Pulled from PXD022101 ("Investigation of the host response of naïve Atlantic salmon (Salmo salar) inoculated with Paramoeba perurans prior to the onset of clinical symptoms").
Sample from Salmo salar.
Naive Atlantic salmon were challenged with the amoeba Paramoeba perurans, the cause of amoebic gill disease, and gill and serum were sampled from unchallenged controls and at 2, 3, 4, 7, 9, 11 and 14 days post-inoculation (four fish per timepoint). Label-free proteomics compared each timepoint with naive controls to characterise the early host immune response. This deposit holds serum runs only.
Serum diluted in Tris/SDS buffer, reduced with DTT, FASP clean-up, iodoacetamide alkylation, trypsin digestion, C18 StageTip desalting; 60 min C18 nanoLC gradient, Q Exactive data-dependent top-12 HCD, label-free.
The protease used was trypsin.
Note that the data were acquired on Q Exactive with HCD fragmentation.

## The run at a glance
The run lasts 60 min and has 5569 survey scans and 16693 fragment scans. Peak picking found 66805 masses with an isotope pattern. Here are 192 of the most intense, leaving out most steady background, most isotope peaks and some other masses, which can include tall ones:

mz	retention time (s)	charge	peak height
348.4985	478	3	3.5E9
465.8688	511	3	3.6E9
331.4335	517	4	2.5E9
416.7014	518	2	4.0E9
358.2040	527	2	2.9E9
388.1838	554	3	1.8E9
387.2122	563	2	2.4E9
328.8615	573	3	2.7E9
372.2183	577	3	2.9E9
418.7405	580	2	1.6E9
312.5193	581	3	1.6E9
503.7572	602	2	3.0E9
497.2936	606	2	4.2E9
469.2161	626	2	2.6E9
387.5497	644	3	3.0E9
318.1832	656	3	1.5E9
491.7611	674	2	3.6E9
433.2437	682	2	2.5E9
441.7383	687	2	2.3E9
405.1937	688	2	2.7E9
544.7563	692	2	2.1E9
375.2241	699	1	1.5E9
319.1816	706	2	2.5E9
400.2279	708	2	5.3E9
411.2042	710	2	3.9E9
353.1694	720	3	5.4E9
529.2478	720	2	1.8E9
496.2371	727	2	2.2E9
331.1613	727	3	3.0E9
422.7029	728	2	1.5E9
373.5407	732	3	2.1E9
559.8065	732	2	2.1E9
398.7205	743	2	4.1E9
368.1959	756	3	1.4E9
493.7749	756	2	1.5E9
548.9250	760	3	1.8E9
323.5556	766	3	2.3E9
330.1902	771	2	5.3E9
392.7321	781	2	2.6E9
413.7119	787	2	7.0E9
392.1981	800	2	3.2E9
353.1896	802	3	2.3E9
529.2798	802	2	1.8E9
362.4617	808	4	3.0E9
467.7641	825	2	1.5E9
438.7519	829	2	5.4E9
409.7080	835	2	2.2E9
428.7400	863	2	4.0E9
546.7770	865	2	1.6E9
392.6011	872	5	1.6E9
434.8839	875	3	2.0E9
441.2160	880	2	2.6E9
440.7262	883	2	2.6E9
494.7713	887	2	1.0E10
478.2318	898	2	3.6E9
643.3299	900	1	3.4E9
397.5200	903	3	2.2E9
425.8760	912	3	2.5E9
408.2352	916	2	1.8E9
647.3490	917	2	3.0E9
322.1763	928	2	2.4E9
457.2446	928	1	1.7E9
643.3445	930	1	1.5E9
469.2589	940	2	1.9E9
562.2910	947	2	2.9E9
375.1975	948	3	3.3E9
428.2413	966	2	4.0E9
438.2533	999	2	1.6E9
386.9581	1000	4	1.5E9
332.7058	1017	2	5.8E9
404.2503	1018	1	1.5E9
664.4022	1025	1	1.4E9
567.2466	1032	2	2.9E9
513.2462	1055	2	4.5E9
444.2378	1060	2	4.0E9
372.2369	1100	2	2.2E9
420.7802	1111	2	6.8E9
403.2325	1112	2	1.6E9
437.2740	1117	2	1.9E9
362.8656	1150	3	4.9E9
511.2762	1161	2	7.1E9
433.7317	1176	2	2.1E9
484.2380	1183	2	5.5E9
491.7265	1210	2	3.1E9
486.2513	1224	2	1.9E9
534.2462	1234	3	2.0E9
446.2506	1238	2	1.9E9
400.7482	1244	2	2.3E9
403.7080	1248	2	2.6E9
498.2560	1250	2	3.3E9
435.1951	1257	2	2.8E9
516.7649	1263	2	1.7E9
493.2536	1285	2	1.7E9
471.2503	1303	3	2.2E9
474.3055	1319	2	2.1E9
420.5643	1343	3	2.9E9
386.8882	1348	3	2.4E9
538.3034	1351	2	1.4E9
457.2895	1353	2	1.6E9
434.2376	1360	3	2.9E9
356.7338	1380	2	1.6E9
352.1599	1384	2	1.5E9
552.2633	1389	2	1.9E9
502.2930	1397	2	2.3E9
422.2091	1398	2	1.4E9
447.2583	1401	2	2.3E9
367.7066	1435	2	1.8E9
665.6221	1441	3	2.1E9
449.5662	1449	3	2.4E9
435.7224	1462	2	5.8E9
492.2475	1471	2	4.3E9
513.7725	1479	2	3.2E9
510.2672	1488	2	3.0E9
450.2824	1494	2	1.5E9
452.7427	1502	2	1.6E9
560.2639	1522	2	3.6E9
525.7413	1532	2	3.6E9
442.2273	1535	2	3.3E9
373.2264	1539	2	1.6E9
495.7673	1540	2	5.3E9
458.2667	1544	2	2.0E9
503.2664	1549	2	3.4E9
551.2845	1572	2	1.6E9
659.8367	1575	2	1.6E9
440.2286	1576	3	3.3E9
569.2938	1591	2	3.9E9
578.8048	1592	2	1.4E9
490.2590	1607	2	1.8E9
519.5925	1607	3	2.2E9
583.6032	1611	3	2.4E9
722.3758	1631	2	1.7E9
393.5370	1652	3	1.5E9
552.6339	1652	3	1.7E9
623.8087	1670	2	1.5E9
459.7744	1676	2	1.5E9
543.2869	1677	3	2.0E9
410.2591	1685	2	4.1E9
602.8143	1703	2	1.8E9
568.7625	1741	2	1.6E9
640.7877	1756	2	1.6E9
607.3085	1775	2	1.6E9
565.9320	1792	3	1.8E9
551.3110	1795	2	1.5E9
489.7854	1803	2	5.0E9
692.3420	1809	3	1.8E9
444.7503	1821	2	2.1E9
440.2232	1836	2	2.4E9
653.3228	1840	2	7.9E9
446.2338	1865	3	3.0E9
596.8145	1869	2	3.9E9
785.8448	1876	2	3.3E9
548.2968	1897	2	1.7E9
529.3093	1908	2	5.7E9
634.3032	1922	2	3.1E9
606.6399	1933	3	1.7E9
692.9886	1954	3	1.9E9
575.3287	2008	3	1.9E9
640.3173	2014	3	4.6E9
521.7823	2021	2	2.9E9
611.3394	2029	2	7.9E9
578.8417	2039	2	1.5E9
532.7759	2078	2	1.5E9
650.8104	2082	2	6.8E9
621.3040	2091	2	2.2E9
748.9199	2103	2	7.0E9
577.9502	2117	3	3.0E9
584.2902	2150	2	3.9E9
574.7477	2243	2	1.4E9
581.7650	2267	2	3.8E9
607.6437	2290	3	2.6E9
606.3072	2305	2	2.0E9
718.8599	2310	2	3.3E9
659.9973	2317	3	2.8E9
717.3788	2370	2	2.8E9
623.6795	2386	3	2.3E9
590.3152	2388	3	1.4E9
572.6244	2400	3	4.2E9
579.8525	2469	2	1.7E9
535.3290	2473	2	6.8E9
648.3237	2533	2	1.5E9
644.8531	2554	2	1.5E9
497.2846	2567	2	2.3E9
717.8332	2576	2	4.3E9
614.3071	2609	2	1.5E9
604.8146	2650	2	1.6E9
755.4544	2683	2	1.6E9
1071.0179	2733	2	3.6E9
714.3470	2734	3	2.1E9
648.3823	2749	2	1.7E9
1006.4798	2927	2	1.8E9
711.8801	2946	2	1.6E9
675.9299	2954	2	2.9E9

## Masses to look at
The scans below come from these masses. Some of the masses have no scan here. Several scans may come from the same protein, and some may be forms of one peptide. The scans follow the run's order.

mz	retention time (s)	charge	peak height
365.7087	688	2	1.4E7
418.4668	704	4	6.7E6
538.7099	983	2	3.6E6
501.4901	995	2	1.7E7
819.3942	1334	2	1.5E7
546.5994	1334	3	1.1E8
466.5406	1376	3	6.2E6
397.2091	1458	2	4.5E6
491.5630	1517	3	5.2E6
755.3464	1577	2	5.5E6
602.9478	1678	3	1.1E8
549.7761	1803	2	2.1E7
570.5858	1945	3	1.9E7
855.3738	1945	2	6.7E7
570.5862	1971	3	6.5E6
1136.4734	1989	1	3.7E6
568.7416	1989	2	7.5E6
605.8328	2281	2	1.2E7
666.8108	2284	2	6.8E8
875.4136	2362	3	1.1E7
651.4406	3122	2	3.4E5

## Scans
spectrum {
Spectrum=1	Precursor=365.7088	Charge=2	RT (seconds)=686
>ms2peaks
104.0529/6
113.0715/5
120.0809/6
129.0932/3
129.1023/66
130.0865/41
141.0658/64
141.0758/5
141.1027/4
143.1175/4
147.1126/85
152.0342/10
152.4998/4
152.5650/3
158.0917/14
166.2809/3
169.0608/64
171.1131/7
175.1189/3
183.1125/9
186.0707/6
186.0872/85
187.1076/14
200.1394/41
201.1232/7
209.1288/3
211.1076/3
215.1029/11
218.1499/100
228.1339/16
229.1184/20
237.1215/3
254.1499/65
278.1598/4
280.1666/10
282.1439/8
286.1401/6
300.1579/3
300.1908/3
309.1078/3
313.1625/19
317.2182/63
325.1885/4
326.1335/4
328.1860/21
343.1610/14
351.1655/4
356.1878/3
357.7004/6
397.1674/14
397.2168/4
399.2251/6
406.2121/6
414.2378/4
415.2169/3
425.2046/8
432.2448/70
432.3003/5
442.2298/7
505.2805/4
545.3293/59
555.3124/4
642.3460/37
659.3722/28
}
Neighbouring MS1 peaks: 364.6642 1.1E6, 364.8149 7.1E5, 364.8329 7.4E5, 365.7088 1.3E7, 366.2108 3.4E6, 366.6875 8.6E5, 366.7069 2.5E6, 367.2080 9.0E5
Fragment annotation: 147.1126 y1+, 218.1499 y2+, 317.2182 y3+, 432.2448 y4+, 545.3293 y5+, 659.3722 y6+, 186.0872 b2+, 129.1023 y1-H2O+, 130.0865 y1-NH3+, 200.1394 y2-H2O+, 201.1232 y2-NH3+, 300.1908 y3-NH3+, 414.2378 y4-H2O+, 415.2169 y4-NH3+, 642.3460 y6-NH3+, 169.0608 b2-NH3+, 282.1439 b3-NH3+, 397.1674 b4-NH3+, 158.0917 a2+, 143.1175 int VA-CO, 171.1131 int VA, 187.1076 int DV-CO, 215.1029 int DV, 228.1339 int NI, 229.1184 int ID, 286.1401 int DVA, 328.1860 int IDV, 343.1610 int NID, 399.2251 int IDVA, 442.2298 int NIDV
Peptide call: ANIDVAK, 0.99
Protein: MHC class I antigen (Sasa-ULA, A7KIK0)

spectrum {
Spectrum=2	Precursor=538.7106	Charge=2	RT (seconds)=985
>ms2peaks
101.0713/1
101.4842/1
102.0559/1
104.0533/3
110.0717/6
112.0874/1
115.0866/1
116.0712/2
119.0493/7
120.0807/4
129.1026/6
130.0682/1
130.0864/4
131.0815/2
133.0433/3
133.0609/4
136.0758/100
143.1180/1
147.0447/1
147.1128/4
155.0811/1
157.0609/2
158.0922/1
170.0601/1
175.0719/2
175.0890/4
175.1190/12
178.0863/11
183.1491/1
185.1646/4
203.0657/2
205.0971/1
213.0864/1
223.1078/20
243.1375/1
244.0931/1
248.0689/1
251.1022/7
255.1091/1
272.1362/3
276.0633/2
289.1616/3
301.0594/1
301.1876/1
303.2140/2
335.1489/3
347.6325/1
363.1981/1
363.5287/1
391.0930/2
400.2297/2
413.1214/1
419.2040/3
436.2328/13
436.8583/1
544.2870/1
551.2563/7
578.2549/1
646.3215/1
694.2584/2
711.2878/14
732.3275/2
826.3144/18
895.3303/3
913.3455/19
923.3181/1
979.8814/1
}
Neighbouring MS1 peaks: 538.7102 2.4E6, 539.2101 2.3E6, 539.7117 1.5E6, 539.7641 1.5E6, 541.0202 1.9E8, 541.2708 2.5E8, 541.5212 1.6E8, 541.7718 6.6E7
Fragment annotation: 175.1190 y1+, 289.1616 y2+, 436.2328 y3+, 551.2563 y4+, 711.2878 y5+, 826.3144 y6+, 913.3455 y7+, 251.1022 b2+, 158.0922 y1-NH3+, 272.1362 y2-NH3+, 419.2040 y3-NH3+, 694.2584 y5-NH3+, 347.6325 y5-NH3++, 895.3303 y7-H2O+, 223.1078 a2+, 175.0719 int SD-CO, 203.0657 int SD, 248.0689 int DC(+57.02)-CO, 276.0633 int DC(+57.02), 391.0930 int DC(+57.02)D, 112.0874 imm(R-NH3), 120.0807 imm(F), 133.0433 imm(C(cam)), 136.0758 imm(Y)
Peptide call: YSDC(+57.02)DFNR, 0.99
Protein: MAC-inhibitory protein (CD59, B5XCG2)

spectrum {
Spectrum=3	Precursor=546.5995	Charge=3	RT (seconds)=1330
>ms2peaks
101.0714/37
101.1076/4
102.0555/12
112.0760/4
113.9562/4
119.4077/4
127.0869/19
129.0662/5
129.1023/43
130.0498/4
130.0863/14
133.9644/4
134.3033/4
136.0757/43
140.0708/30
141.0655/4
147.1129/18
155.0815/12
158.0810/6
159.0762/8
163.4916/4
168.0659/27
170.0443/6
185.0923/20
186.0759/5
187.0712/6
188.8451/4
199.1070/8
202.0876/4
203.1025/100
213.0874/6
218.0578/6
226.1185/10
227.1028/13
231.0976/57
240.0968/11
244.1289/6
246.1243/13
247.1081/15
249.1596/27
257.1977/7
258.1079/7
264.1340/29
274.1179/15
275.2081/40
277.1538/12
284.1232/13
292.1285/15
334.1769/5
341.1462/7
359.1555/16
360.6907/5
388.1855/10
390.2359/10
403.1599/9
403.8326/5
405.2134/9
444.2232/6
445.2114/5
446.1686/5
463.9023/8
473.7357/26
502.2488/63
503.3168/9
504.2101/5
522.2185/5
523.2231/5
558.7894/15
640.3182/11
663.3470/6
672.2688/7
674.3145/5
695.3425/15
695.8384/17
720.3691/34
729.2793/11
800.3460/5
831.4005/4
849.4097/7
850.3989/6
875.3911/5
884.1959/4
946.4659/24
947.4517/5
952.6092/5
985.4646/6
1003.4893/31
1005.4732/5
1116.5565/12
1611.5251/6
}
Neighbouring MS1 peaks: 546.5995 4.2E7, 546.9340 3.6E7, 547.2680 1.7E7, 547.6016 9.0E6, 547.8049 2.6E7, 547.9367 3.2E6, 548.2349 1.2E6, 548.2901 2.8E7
Fragment annotation: 147.1129 y1+, 275.2081 y2+, 390.2359 y3+, 503.3168 y4+, 663.3470 y5+, 720.3691 y6+, 360.6907 y6++, 849.4097 y7+, 946.4659 y8+, 473.7357 y8++, 1003.4893 y9+, 502.2488 y9++, 1116.5565 y10+, 558.7894 y10++, 640.3182 y11++, 231.0976 b2+, 359.1555 b3+, 522.2185 b4+, 129.1023 y1-H2O+, 130.0863 y1-NH3+, 257.1977 y2-H2O+, 831.4005 y7-H2O+, 985.4646 y9-H2O+, 695.3425 y12-H2O++, 695.8384 y12-NH3++, 213.0874 b2-H2O+, 341.1462 b3-H2O+, 504.2101 b4-H2O+, 674.3145 b6-H2O+, 203.1025 a2+, 127.0869 int GP-CO, 155.0815 int GP, 159.0762 int EG-CO, 187.0712 int EG, 199.1070 int PE-CO, 218.0578 int GC(+57.02), 227.1028 int PE, 240.0968 int EQ-H2O, 244.1289 int DK, 249.1596 int YL-CO, 258.1079 int EQ, 264.1340 int QY-CO, 277.1538 int YL, 284.1232 int GPE, 292.1285 int QY, 334.1769 int YLG, 405.2134 int QYL, 446.1686 int GC(+57.02)LD, 672.2688 int PEGC(+57.02)LD, 101.0714 imm(Q), 101.1076 imm(K), 102.0555 imm(E), 136.0757 imm(Y)
Peptide call: TEQYLGPEGC(+57.02)LDKK, 0.99
Protein: LOW QUALITY PROTEIN: complement factor I (cfi, A0ABM3EF61)

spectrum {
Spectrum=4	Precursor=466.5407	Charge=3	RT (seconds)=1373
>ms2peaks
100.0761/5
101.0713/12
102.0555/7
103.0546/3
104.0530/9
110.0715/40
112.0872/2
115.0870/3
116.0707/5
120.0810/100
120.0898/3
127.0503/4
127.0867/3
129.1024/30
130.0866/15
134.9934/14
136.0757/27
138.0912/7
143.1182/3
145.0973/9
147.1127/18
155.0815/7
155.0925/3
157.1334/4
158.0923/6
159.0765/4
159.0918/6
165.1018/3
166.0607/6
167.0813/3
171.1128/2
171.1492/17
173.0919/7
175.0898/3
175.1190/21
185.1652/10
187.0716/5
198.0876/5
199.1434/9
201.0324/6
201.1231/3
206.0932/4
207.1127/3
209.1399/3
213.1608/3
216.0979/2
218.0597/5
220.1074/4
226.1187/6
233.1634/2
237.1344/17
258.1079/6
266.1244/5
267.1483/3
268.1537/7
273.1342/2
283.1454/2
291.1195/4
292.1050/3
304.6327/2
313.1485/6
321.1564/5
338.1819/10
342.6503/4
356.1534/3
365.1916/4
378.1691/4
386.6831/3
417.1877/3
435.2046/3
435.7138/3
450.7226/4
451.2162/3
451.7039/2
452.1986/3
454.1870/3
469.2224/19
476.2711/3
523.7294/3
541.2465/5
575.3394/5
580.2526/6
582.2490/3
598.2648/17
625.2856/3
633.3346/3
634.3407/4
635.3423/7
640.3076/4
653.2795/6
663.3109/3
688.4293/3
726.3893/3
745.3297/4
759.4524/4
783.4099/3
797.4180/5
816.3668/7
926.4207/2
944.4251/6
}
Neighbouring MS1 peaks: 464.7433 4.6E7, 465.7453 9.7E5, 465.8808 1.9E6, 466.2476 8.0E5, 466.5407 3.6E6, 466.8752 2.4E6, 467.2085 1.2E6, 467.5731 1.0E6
Fragment annotation: 175.1190 y1+, 338.1819 y2+, 469.2224 y3+, 598.2648 y4+, 745.3297 y5+, 816.3668 y6+, 944.4251 y7+, 541.2465 y8++, 218.0597 b2+, 454.1870 b4+, 582.2490 b5+, 653.2795 b6+, 158.0923 y1-NH3+, 321.1564 y2-NH3+, 452.1986 y3-NH3+, 580.2526 y4-H2O+, 291.1195 y4-NH3++, 926.4207 y7-H2O+, 625.2856 a6+, 209.1399 int VH-CO, 237.1344 int VH, 266.1244 int HQ, 365.1916 int VHQ, 101.0713 imm(Q), 102.0555 imm(E), 104.0530 imm(M), 110.0715 imm(H), 112.0872 imm(R-NH3), 120.0810 imm(F), 136.0757 imm(Y)
Peptide call: GC(+57.02)VHQAFEMYR, 0.99
Protein: Metalloendopeptidase (LOC106571464, A0A1S3MA64)

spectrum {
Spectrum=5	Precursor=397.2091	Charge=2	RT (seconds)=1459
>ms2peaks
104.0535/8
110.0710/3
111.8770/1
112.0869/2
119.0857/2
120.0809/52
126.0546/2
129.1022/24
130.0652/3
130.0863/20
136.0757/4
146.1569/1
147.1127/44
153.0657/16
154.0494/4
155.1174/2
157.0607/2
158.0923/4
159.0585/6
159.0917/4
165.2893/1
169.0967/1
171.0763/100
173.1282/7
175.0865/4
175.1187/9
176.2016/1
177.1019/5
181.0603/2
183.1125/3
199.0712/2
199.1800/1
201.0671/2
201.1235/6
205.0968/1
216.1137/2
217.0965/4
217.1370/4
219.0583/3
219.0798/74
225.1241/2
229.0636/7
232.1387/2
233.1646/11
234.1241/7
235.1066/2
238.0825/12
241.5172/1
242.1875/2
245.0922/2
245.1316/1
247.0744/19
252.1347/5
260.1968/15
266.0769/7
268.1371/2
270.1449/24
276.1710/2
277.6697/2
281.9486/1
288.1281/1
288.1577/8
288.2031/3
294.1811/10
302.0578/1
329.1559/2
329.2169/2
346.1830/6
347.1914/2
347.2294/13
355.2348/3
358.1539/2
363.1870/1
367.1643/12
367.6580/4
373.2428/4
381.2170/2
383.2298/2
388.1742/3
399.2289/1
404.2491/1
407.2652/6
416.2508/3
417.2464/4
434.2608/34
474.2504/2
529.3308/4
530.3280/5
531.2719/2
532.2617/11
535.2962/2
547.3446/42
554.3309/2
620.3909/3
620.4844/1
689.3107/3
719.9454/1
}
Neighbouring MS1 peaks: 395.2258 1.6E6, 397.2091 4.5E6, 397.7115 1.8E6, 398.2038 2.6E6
Fragment annotation: 147.1127 y1+, 260.1968 y2+, 347.2294 y3+, 434.2608 y4+, 547.3446 y5+, 247.0744 b2+, 129.1022 y1-H2O+, 130.0863 y1-NH3+, 242.1875 y2-H2O+, 329.2169 y3-H2O+, 416.2508 y4-H2O+, 529.3308 y5-H2O+, 229.0636 b2-H2O+, 219.0798 a2+, 270.1449 int ISS-H2O, 288.1577 int ISS, 104.0535 imm(M)
Peptide call: DMISSIK, 0.99
Protein: Olfactomedin-like protein 3A (olfml3b, A0A1S3LAK8)

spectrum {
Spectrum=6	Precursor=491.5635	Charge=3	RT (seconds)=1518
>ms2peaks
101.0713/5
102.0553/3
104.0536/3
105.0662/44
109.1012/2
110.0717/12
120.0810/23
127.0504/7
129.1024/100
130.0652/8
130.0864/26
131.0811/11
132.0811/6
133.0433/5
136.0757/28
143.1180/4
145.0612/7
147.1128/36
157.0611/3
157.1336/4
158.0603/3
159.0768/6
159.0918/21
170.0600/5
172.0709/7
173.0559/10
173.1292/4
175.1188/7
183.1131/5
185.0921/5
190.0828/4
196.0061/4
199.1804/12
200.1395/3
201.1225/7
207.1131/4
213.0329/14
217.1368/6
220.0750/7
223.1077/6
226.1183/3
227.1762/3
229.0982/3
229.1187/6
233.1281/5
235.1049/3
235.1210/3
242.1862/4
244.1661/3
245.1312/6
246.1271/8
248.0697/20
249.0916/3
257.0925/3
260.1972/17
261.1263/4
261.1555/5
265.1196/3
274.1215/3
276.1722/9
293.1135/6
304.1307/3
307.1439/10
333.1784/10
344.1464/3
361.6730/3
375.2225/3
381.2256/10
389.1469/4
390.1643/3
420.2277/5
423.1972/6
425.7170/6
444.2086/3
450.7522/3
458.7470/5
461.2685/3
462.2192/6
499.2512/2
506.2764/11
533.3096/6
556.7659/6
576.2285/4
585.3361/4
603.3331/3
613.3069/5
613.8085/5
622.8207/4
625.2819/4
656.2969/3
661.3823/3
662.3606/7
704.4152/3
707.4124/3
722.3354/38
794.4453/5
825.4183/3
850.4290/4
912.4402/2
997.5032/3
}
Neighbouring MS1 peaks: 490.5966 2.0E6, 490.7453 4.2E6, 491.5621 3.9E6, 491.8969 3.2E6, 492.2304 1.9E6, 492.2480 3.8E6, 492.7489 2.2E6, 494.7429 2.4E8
Fragment annotation: 147.1128 y1+, 333.1784 y3+, 462.2192 y4+, 625.2819 y5+, 722.3354 y6+, 361.6730 y6++, 850.4290 y7+, 425.7170 y7++, 997.5032 y8+, 499.2512 y8++, 556.7659 y9++, 613.3069 y10++, 248.0697 b2+, 129.1024 y1-H2O+, 130.0864 y1-NH3+, 444.2086 y4-H2O+, 220.0750 a2+, 389.1469 int C(+57.02)ID, 390.1643 int PYE, 576.2285 int PYEGE, 102.0553 imm(E), 120.0810 imm(F), 133.0433 imm(C(cam)), 136.0757 imm(Y), 613.8085 y10++ M+1
Peptide call: SC(+57.02)IDFKPYEGEK, 0.99
Protein: Metalloendopeptidase (LOC106571464, A0A1S3MA64)

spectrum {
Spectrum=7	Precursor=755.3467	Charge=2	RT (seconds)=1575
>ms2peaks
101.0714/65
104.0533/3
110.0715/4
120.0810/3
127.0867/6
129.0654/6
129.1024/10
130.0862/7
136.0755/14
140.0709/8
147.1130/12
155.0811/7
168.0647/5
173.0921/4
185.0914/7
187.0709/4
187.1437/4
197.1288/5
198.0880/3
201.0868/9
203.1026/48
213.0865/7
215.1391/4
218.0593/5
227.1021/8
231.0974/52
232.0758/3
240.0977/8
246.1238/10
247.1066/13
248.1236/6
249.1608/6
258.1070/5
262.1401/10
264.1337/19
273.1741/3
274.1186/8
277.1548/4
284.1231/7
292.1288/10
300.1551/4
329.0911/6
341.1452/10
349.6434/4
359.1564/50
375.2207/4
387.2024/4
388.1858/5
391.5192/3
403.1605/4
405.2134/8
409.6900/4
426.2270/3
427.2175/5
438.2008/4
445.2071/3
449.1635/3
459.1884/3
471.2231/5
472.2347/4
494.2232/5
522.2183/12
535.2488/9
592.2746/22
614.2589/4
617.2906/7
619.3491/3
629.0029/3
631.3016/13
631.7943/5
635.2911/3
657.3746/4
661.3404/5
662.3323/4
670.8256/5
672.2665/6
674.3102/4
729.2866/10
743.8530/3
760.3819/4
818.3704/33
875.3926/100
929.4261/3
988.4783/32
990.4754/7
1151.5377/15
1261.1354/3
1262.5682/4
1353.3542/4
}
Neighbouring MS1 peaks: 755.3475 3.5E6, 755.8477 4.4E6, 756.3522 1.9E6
Relative to scan 3, the neutral mass is about 128.10 Da lighter. Recurring here: scan 3's b2+, b3+, b4+ and y1+. Shifted by that mass: that scan's y3+ to 262.1401 (y2+ here), y4+ to 375.2207 (y3+ here), y5+ to 535.2488 (y4+ here), y6+ to 592.2746 (y5+ here), y8+ to 818.3704 (y7+ here).
Fragment annotation: 147.1130 y1+, 262.1401 y2+, 375.2207 y3+, 535.2488 y4+, 592.2746 y5+, 818.3704 y7+, 409.6900 y7++, 875.3926 y8+, 438.2008 y8++, 988.4783 y9+, 1151.5377 y10+, 231.0974 b2+, 359.1564 b3+, 522.2183 b4+, 129.1024 y1-H2O+, 130.0862 y1-NH3+, 1262.5682 y11-NH3+, 631.3016 y11-H2O++, 631.7943 y11-NH3++, 213.0865 b2-H2O+, 341.1452 b3-H2O+, 617.2906 b5-H2O+, 674.3102 b6-H2O+, 203.1026 a2+, 494.2232 a4+, 127.0867 int GP-CO, 155.0811 int GP, 187.0709 int EG, 218.0593 int GC(+57.02), 227.1021 int PE, 240.0977 int EQ-H2O, 249.1608 int YL-CO, 258.1070 int EQ, 264.1337 int QY-CO, 277.1548 int YL, 284.1231 int GPE, 292.1288 int QY, 405.2134 int QYL, 672.2665 int PEGC(+57.02)LD, 101.0714 imm(Q), 136.0755 imm(Y)
Peptide call: TEQYLGPEGC(+57.02)LDK, 0.99
Protein: LOW QUALITY PROTEIN: complement factor I (cfi, A0ABM3EF61)

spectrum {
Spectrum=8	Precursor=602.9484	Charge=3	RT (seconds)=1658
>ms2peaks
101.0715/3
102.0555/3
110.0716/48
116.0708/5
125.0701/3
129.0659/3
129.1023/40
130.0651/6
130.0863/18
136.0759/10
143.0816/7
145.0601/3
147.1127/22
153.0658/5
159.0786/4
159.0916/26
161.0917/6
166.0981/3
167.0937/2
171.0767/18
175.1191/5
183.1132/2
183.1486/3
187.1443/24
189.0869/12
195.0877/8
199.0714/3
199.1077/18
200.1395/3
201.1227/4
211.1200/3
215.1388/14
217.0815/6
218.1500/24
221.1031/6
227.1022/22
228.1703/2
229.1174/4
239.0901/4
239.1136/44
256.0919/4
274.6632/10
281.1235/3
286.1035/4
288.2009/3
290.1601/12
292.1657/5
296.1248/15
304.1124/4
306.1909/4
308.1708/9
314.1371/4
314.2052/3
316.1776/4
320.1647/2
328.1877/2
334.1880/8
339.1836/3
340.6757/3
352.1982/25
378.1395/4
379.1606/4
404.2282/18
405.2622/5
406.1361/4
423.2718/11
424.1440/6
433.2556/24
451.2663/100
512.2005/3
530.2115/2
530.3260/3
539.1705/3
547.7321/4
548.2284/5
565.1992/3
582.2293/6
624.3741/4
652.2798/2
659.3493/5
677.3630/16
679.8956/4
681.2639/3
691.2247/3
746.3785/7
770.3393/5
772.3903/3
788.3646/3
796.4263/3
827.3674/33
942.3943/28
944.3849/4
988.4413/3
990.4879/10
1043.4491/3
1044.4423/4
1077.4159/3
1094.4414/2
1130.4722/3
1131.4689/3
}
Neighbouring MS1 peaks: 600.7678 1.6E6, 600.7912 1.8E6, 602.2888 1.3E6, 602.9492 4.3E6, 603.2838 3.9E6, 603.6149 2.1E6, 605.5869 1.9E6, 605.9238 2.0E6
Fragment annotation: nothing assigned
Peptide call: unidentified

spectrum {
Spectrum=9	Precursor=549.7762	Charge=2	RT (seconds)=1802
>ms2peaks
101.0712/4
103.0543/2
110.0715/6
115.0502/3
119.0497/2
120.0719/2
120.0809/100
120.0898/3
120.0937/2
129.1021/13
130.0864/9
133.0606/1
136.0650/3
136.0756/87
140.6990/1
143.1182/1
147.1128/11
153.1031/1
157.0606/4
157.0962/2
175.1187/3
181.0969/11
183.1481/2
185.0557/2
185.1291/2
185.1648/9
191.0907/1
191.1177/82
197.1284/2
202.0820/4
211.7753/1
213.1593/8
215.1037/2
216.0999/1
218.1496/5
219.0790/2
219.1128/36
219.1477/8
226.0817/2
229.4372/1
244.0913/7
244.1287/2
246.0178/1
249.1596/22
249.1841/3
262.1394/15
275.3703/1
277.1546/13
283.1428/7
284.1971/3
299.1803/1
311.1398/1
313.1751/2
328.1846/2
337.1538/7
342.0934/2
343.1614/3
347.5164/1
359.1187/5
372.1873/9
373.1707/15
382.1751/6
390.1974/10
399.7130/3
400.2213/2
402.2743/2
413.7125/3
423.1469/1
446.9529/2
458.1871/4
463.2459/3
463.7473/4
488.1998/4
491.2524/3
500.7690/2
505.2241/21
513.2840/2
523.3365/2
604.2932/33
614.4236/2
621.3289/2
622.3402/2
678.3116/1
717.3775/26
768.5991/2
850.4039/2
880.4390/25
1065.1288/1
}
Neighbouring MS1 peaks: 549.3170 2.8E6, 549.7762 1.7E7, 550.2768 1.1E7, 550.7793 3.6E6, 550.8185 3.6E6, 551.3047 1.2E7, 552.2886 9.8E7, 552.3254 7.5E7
Fragment annotation: 147.1128 y1+, 262.1394 y2+, 390.1974 y3+, 505.2241 y4+, 604.2932 y5+, 717.3775 y6+, 880.4390 y7+, 219.1128 b2+, 382.1751 b3+, 129.1021 y1-H2O+, 130.0864 y1-NH3+, 244.1287 y2-H2O+, 372.1873 y3-H2O+, 373.1707 y3-NH3+, 488.1998 y4-NH3+, 191.1177 a2+, 185.1648 int LV-CO, 213.1593 int LV, 215.1037 int VD, 216.0999 int DQ-CO, 244.0913 int DQ, 249.1596 int YL-CO, 277.1546 int YL, 283.1428 int FY-CO, 311.1398 int FY, 328.1846 int LVD, 343.1614 int VDQ, 359.1187 int DQD, 458.1871 int VDQD, 491.2524 int YLVD, 101.0712 imm(Q), 120.0809 imm(F), 136.0756 imm(Y)
Peptide call: AFYLVDQDK, 0.98
Protein: Parvalbumin (pvalb2, B5DGI8)

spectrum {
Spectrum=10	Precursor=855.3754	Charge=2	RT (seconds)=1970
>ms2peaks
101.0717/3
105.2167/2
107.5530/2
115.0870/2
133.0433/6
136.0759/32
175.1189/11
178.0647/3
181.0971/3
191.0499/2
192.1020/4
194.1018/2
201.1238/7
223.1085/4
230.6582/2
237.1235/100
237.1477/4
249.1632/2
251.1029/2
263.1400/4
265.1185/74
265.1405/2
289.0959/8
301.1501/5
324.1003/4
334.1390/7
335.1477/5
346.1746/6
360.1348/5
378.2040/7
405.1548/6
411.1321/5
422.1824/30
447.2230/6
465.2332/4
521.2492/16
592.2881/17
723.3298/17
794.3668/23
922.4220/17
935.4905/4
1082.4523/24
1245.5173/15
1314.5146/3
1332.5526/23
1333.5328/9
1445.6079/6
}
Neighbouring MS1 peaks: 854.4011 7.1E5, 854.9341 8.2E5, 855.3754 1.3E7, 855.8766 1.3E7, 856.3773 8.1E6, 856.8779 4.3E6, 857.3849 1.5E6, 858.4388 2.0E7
Fragment annotation: 175.1189 y1+, 335.1477 y2+, 422.1824 y3+, 521.2492 y4+, 592.2881 y5+, 723.3298 y6+, 794.3668 y7+, 922.4220 y8+, 1082.4523 y9+, 1245.5173 y10+, 1332.5526 y11+, 265.1185 b2+, 378.2040 b3+, 465.2332 b4+, 405.1548 y3-NH3+, 447.2230 b4-H2O+, 237.1235 a2+, 201.1238 int LS, 223.1085 int SY-CO, 251.1029 int SY, 289.0959 int C(+57.02)Q, 324.1003 int YC(+57.02), 360.1348 int C(+57.02)QA, 411.1321 int SYC(+57.02), 101.0717 imm(Q), 133.0433 imm(C(cam)), 136.0759 imm(Y)
Peptide call: TYLSYC(+57.02)QAMAVSC(+57.02)R, 0.99
Protein: LOW QUALITY PROTEIN: complement factor I (cfi, A0ABM3EF61)

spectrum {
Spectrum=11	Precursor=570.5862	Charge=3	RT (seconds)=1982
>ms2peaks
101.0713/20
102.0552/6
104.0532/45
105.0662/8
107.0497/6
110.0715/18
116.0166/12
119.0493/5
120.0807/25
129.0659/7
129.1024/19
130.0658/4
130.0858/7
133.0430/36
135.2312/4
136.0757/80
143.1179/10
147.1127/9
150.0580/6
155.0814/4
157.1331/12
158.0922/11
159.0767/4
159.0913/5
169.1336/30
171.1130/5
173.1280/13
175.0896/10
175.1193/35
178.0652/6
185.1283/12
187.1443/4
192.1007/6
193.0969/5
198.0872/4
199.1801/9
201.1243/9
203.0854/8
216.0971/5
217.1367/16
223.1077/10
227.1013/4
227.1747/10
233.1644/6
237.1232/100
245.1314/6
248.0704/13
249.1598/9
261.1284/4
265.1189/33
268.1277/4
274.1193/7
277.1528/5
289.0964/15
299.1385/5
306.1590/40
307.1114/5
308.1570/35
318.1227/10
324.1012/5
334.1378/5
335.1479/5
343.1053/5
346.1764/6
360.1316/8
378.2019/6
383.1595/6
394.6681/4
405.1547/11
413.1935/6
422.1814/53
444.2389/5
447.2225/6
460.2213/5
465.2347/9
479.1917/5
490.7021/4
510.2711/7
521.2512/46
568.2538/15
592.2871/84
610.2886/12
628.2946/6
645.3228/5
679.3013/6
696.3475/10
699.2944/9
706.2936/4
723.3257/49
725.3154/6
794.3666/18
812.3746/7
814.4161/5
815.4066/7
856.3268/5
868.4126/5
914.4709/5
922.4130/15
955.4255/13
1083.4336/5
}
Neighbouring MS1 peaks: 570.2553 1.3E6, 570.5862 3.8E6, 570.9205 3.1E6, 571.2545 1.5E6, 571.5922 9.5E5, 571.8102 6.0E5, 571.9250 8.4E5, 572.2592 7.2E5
Same neutral mass as scan 10, in a different charge state and at about the same time. Recurring here: that scan's y1+, y2+, y3+, y4+, y5+, y6+, y7+ and y8+.
Fragment annotation: 175.1193 y1+, 335.1479 y2+, 422.1814 y3+, 521.2512 y4+, 261.1284 y4++, 592.2871 y5+, 723.3257 y6+, 794.3666 y7+, 922.4130 y8+, 265.1189 b2+, 378.2019 b3+, 465.2347 b4+, 628.2946 b5+, 158.0922 y1-NH3+, 318.1227 y2-NH3+, 405.1547 y3-NH3+, 706.2936 y6-NH3+, 447.2225 b4-H2O+, 610.2886 b5-H2O+, 237.1232 a2+, 143.1179 int AV-CO, 171.1130 int AV, 173.1280 int LS-CO, 175.0896 int AM-CO, 201.1243 int LS, 203.0854 int AM, 248.0704 int SC(+57.02), 249.1598 int YL-CO, 274.1193 int AMA, 277.1528 int YL, 289.0964 int C(+57.02)Q, 324.1012 int YC(+57.02), 360.1316 int C(+57.02)QA, 101.0713 imm(Q), 104.0532 imm(M), 133.0430 imm(C(cam)), 136.0757 imm(Y)
Peptide call: TYLSYC(+57.02)QAMAVSC(+57.02)R, 0.99
Protein: LOW QUALITY PROTEIN: complement factor I (cfi, A0ABM3EF61)

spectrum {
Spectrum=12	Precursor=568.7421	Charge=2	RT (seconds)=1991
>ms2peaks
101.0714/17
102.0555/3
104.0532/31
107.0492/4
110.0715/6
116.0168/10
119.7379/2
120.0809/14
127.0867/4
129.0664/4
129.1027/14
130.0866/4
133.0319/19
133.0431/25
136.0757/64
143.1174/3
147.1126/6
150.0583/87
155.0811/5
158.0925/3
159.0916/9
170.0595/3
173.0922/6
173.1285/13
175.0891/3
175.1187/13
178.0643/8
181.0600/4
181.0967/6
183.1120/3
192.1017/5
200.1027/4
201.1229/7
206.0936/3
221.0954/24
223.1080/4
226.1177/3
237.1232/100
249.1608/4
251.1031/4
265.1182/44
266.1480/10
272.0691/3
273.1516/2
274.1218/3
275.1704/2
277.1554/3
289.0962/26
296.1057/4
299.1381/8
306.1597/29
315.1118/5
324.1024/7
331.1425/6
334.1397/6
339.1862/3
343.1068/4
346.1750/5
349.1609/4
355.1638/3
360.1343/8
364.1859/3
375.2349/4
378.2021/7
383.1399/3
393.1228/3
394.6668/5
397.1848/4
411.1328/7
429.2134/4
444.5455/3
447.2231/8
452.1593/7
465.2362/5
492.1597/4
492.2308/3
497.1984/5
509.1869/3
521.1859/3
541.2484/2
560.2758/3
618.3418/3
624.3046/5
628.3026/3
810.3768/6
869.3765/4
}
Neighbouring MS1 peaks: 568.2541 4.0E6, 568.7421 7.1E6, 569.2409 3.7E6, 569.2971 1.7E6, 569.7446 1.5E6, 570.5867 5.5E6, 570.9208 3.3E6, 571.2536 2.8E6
Relative to scan 10, the neutral mass is about 573.27 Da lighter. Recurring here: that scan's b2+, b3+ and b4+. Moved by the same mass: that scan's y6+ to 150.0583 (y1+ here), y7+ to 221.0954 (y2+ here), y8+ to 349.1609 (y3+ here), y9+ to 509.1869 (y4+ here).
Fragment annotation: 150.0583 y1+, 221.0954 y2+, 349.1609 y3+, 509.1869 y4+, 265.1182 b2+, 378.2021 b3+, 465.2362 b4+, 628.3026 b5+, 331.1425 y3-H2O+, 492.1597 y4-NH3+, 447.2231 b4-H2O+, 237.1232 a2+, 173.1285 int LS-CO, 183.1120 int LS-H2O, 200.1027 int QA, 201.1229 int LS, 223.1080 int SY-CO, 249.1608 int YL-CO, 251.1031 int SY, 277.1554 int YL, 289.0962 int C(+57.02)Q, 296.1057 int YC(+57.02)-CO, 324.1024 int YC(+57.02), 346.1750 int YLS-H2O, 360.1343 int C(+57.02)QA, 364.1859 int YLS, 393.1228 int SYC(+57.02)-H2O, 411.1328 int SYC(+57.02), 452.1593 int YC(+57.02)Q, 101.0714 imm(Q), 104.0532 imm(M), 133.0431 imm(C(cam)), 136.0757 imm(Y)
Peptide call: TYLSYC(+57.02)QAM, 0.99
Protein: LOW QUALITY PROTEIN: complement factor I (cfi, A0ABM3EF61)

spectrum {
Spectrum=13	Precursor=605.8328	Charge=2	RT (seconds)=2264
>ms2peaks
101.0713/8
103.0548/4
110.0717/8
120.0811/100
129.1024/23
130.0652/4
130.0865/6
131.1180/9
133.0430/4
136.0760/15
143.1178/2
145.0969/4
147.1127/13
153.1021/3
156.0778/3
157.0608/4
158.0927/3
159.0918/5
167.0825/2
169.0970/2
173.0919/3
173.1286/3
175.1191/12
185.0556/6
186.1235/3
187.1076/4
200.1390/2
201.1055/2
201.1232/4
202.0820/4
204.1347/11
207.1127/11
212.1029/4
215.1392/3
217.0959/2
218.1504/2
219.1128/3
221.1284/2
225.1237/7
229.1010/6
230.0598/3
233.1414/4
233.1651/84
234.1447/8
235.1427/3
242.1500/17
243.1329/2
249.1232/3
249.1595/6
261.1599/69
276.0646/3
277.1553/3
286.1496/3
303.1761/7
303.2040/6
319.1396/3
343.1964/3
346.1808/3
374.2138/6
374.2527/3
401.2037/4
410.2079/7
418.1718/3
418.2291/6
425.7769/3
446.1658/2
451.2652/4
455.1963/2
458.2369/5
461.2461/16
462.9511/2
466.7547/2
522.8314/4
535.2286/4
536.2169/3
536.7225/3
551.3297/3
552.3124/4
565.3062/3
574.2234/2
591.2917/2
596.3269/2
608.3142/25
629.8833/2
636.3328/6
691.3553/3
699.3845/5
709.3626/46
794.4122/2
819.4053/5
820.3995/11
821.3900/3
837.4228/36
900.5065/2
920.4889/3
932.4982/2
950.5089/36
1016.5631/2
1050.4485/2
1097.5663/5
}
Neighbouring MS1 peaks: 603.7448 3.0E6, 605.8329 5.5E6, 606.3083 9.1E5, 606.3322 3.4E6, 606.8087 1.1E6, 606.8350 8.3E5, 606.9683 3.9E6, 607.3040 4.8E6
Fragment annotation: 175.1191 y1+, 303.1761 y3+, 374.2138 y4+, 461.2461 y5+, 608.3142 y6+, 709.3626 y7+, 837.4228 y8+, 950.5089 y9+, 1097.5663 y10+, 261.1599 b2+, 158.0927 y1-NH3+, 286.1496 y3-NH3+, 591.2917 y6-NH3+, 691.3553 y7-H2O+, 346.1808 y7-H2O++, 819.4053 y8-H2O+, 820.3995 y8-NH3+, 410.2079 y8-H2O++, 932.4982 y9-H2O+, 466.7547 y9-H2O++, 233.1651 a2+, 221.1284 int TF-CO, 242.1500 int LQ, 249.1232 int TF, 343.1964 int LQT, 101.0713 imm(Q), 120.0811 imm(F)
Peptide call: LFLQTFSAGAR, 0.99
Protein: Parvalbumin (pvalb2, B5DGI8)
Probable second peptide in the scan: SGFGNIAFDVGK (2+), giving 147.1127 y1+, 204.1347 y2+, 303.2040 y3+, 418.2291 y4+, 636.3328 y6+, 920.4889 y9+

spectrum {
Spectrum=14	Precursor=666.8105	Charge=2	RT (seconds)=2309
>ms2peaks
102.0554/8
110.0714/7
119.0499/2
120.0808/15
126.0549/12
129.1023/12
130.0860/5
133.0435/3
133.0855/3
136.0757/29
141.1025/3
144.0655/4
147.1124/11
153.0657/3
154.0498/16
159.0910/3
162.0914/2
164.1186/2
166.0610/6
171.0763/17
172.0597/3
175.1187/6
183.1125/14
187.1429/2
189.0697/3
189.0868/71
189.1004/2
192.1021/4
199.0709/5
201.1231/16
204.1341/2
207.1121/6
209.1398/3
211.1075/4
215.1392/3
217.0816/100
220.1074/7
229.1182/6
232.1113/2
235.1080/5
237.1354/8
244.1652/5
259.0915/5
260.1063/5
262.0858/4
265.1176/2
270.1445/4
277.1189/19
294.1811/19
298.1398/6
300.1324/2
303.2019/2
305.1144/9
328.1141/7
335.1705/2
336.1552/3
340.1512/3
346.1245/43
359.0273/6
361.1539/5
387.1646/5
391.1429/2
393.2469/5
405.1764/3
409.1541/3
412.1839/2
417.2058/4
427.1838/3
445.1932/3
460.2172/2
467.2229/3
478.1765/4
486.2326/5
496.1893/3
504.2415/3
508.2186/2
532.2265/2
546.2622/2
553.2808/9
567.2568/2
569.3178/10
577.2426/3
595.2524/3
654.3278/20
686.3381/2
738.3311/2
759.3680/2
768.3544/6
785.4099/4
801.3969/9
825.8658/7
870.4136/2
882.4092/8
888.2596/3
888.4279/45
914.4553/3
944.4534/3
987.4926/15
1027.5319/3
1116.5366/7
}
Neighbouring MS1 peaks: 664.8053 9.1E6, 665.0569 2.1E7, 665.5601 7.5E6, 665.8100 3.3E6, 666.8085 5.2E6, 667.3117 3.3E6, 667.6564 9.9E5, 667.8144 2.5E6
Fragment annotation: nothing assigned
Peptide call: not identified

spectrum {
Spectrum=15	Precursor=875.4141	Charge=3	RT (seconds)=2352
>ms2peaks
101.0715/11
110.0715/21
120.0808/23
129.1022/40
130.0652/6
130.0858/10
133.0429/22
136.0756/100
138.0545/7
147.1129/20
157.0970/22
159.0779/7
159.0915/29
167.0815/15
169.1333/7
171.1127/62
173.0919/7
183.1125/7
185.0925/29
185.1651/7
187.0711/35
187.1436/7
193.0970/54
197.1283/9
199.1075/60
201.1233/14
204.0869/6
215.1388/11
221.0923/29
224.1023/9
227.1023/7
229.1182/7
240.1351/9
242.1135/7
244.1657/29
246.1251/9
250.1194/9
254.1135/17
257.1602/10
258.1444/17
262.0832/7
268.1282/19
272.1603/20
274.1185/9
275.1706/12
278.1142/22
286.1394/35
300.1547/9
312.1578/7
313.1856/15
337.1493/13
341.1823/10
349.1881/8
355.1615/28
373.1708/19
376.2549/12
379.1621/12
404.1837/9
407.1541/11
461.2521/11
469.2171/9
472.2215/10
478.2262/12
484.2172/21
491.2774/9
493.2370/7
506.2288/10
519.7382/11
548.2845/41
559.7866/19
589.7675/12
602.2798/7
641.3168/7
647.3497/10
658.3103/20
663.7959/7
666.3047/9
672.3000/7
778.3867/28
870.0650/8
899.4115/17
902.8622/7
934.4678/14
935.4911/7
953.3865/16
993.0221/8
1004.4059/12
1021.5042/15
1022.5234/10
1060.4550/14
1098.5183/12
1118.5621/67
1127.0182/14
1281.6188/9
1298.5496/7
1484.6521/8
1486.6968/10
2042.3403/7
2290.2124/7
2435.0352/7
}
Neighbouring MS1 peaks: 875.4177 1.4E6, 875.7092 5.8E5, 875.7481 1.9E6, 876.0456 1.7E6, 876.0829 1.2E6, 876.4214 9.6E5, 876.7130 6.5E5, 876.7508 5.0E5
Fragment annotation: 147.1129 y1+, 275.1706 y2+, 461.2521 y3+, 548.2845 y4+, 647.3497 y5+, 778.3867 y6+, 934.4678 y8+, 1021.5042 y9+, 1118.5621 y10+, 559.7866 y10++, 1281.6188 y11+, 641.3168 y11++, 199.1075 b2+, 286.1394 b3+, 373.1708 b4+, 484.2172 b9++, 519.7382 b10++, 672.3000 b13++, 129.1022 y1-H2O+, 130.0858 y1-NH3+, 257.1602 y2-H2O+, 268.1282 b3-H2O+, 355.1615 b4-H2O+, 589.7675 b12-H2O++, 171.1127 a2+, 258.1444 a3+, 157.0970 int GV, 159.0779 int TG, 167.0815 int PS-H2O, 169.1333 int PV-CO, 173.0919 int AT, 183.1125 int VT-H2O, 185.0925 int PS, 197.1283 int PV, 201.1233 int VT, 224.1023 int PSG-H2O, 242.1135 int PSG, 246.1251 int SW-CO, 262.0832 int TC(+57.02), 274.1185 int SW, 341.1823 int PSGV, 472.2215 int PSGVM, 666.3047 int PVTC(+57.02)HA, 101.0715 imm(Q), 110.0715 imm(H), 120.0808 imm(F), 133.0429 imm(C(cam)), 136.0756 imm(Y), 159.0915 imm(W)
Peptide call: TPSSPVTC(+57.02)HATGFYPSGVMVSWQK, 0.99
Protein: MHC class I antigen (Sasa-ULA, A7KIK0)
Probable second peptide in the scan: GYGEVLTTC(+57.02)C(+57.02)GEAEAQTC(+57.02)FDTKK (3+), giving 221.0923 b2+, 278.1142 b3+, 376.2549 y3+, 407.1541 b4+, 491.2774 y4+, 1098.5183 y9+

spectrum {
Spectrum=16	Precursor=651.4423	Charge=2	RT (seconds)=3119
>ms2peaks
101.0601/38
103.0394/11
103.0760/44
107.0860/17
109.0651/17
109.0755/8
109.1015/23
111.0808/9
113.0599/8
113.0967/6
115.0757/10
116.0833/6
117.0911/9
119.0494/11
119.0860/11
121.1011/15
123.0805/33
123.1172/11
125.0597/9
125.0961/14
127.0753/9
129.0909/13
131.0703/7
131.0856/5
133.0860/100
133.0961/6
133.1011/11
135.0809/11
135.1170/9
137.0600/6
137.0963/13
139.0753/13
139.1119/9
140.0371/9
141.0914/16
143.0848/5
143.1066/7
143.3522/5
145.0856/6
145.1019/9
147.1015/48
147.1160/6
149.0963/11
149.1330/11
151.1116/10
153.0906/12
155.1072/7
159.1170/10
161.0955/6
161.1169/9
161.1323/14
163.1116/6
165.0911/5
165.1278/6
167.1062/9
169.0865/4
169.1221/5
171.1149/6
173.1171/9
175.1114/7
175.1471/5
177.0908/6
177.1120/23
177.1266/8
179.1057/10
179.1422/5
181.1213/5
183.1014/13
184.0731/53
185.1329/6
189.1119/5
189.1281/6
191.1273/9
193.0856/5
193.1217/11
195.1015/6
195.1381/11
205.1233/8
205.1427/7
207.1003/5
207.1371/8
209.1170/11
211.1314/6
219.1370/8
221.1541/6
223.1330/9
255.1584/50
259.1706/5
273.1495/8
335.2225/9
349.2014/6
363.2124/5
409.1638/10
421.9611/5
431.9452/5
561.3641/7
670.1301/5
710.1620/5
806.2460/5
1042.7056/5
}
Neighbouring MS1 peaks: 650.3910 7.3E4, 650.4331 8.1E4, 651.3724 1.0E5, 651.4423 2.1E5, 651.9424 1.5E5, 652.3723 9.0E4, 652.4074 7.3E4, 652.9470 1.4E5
Fragment annotation: nothing assigned
Peptide call: unidentified

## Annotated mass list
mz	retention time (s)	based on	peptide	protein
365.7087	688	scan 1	ANIDVAK	Sasa-ULA
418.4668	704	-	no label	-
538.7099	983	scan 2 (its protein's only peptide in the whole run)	YSDC(+57.02)DFNR	CD59 (rests on one peptide)
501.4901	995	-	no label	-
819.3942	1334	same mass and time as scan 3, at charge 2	TEQYLGPEGC(+57.02)LDKK	cfi
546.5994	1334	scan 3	TEQYLGPEGC(+57.02)LDKK	cfi
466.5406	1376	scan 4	GC(+57.02)VHQAFEMYR	Metalloendopeptidase (A0A1S3MA64)
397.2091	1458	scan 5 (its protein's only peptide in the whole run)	DMISSIK	olfml3b (rests on one peptide)
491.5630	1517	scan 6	SC(+57.02)IDFKPYEGEK	Metalloendopeptidase (A0A1S3MA64)
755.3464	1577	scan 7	TEQYLGPEGC(+57.02)LDK	cfi
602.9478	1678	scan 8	no label	-
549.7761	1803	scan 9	AFYLVDQDK	pvalb2
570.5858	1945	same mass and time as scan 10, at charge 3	TYLSYC(+57.02)QAMAVSC(+57.02)R	cfi
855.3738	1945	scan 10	TYLSYC(+57.02)QAMAVSC(+57.02)R	cfi
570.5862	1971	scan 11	TYLSYC(+57.02)QAMAVSC(+57.02)R	cfi
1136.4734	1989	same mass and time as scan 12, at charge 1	TYLSYC(+57.02)QAM	cfi
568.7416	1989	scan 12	TYLSYC(+57.02)QAM	cfi
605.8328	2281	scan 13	LFLQTFSAGAR	pvalb2
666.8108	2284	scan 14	no label	-
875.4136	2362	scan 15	TPSSPVTC(+57.02)HATGFYPSGVMVSWQK	Sasa-ULA
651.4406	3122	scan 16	no label	-

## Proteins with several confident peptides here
- Scans 1 and 15: 2 peptides of MHC class I antigen (Sasa-ULA, A7KIK0). These scans cover residues 92-98 and 209-232 of its 325 residues.
- Scans 3, 7, 10, 11 and 12: 4 peptides of LOW QUALITY PROTEIN: complement factor I (cfi, A0ABM3EF61). These scans cover residues 101-114 and 159-172 of its 687 residues.
- Scans 4 and 6: 2 peptides of Metalloendopeptidase (LOC106571464, A0A1S3MA64). These scans cover residues 88-98 and 101-112 of its 604 residues.
- Scans 9 and 13: 2 peptides of Parvalbumin (pvalb2, B5DGI8). These scans cover residues 47-55 and 66-76 of its 109 residues.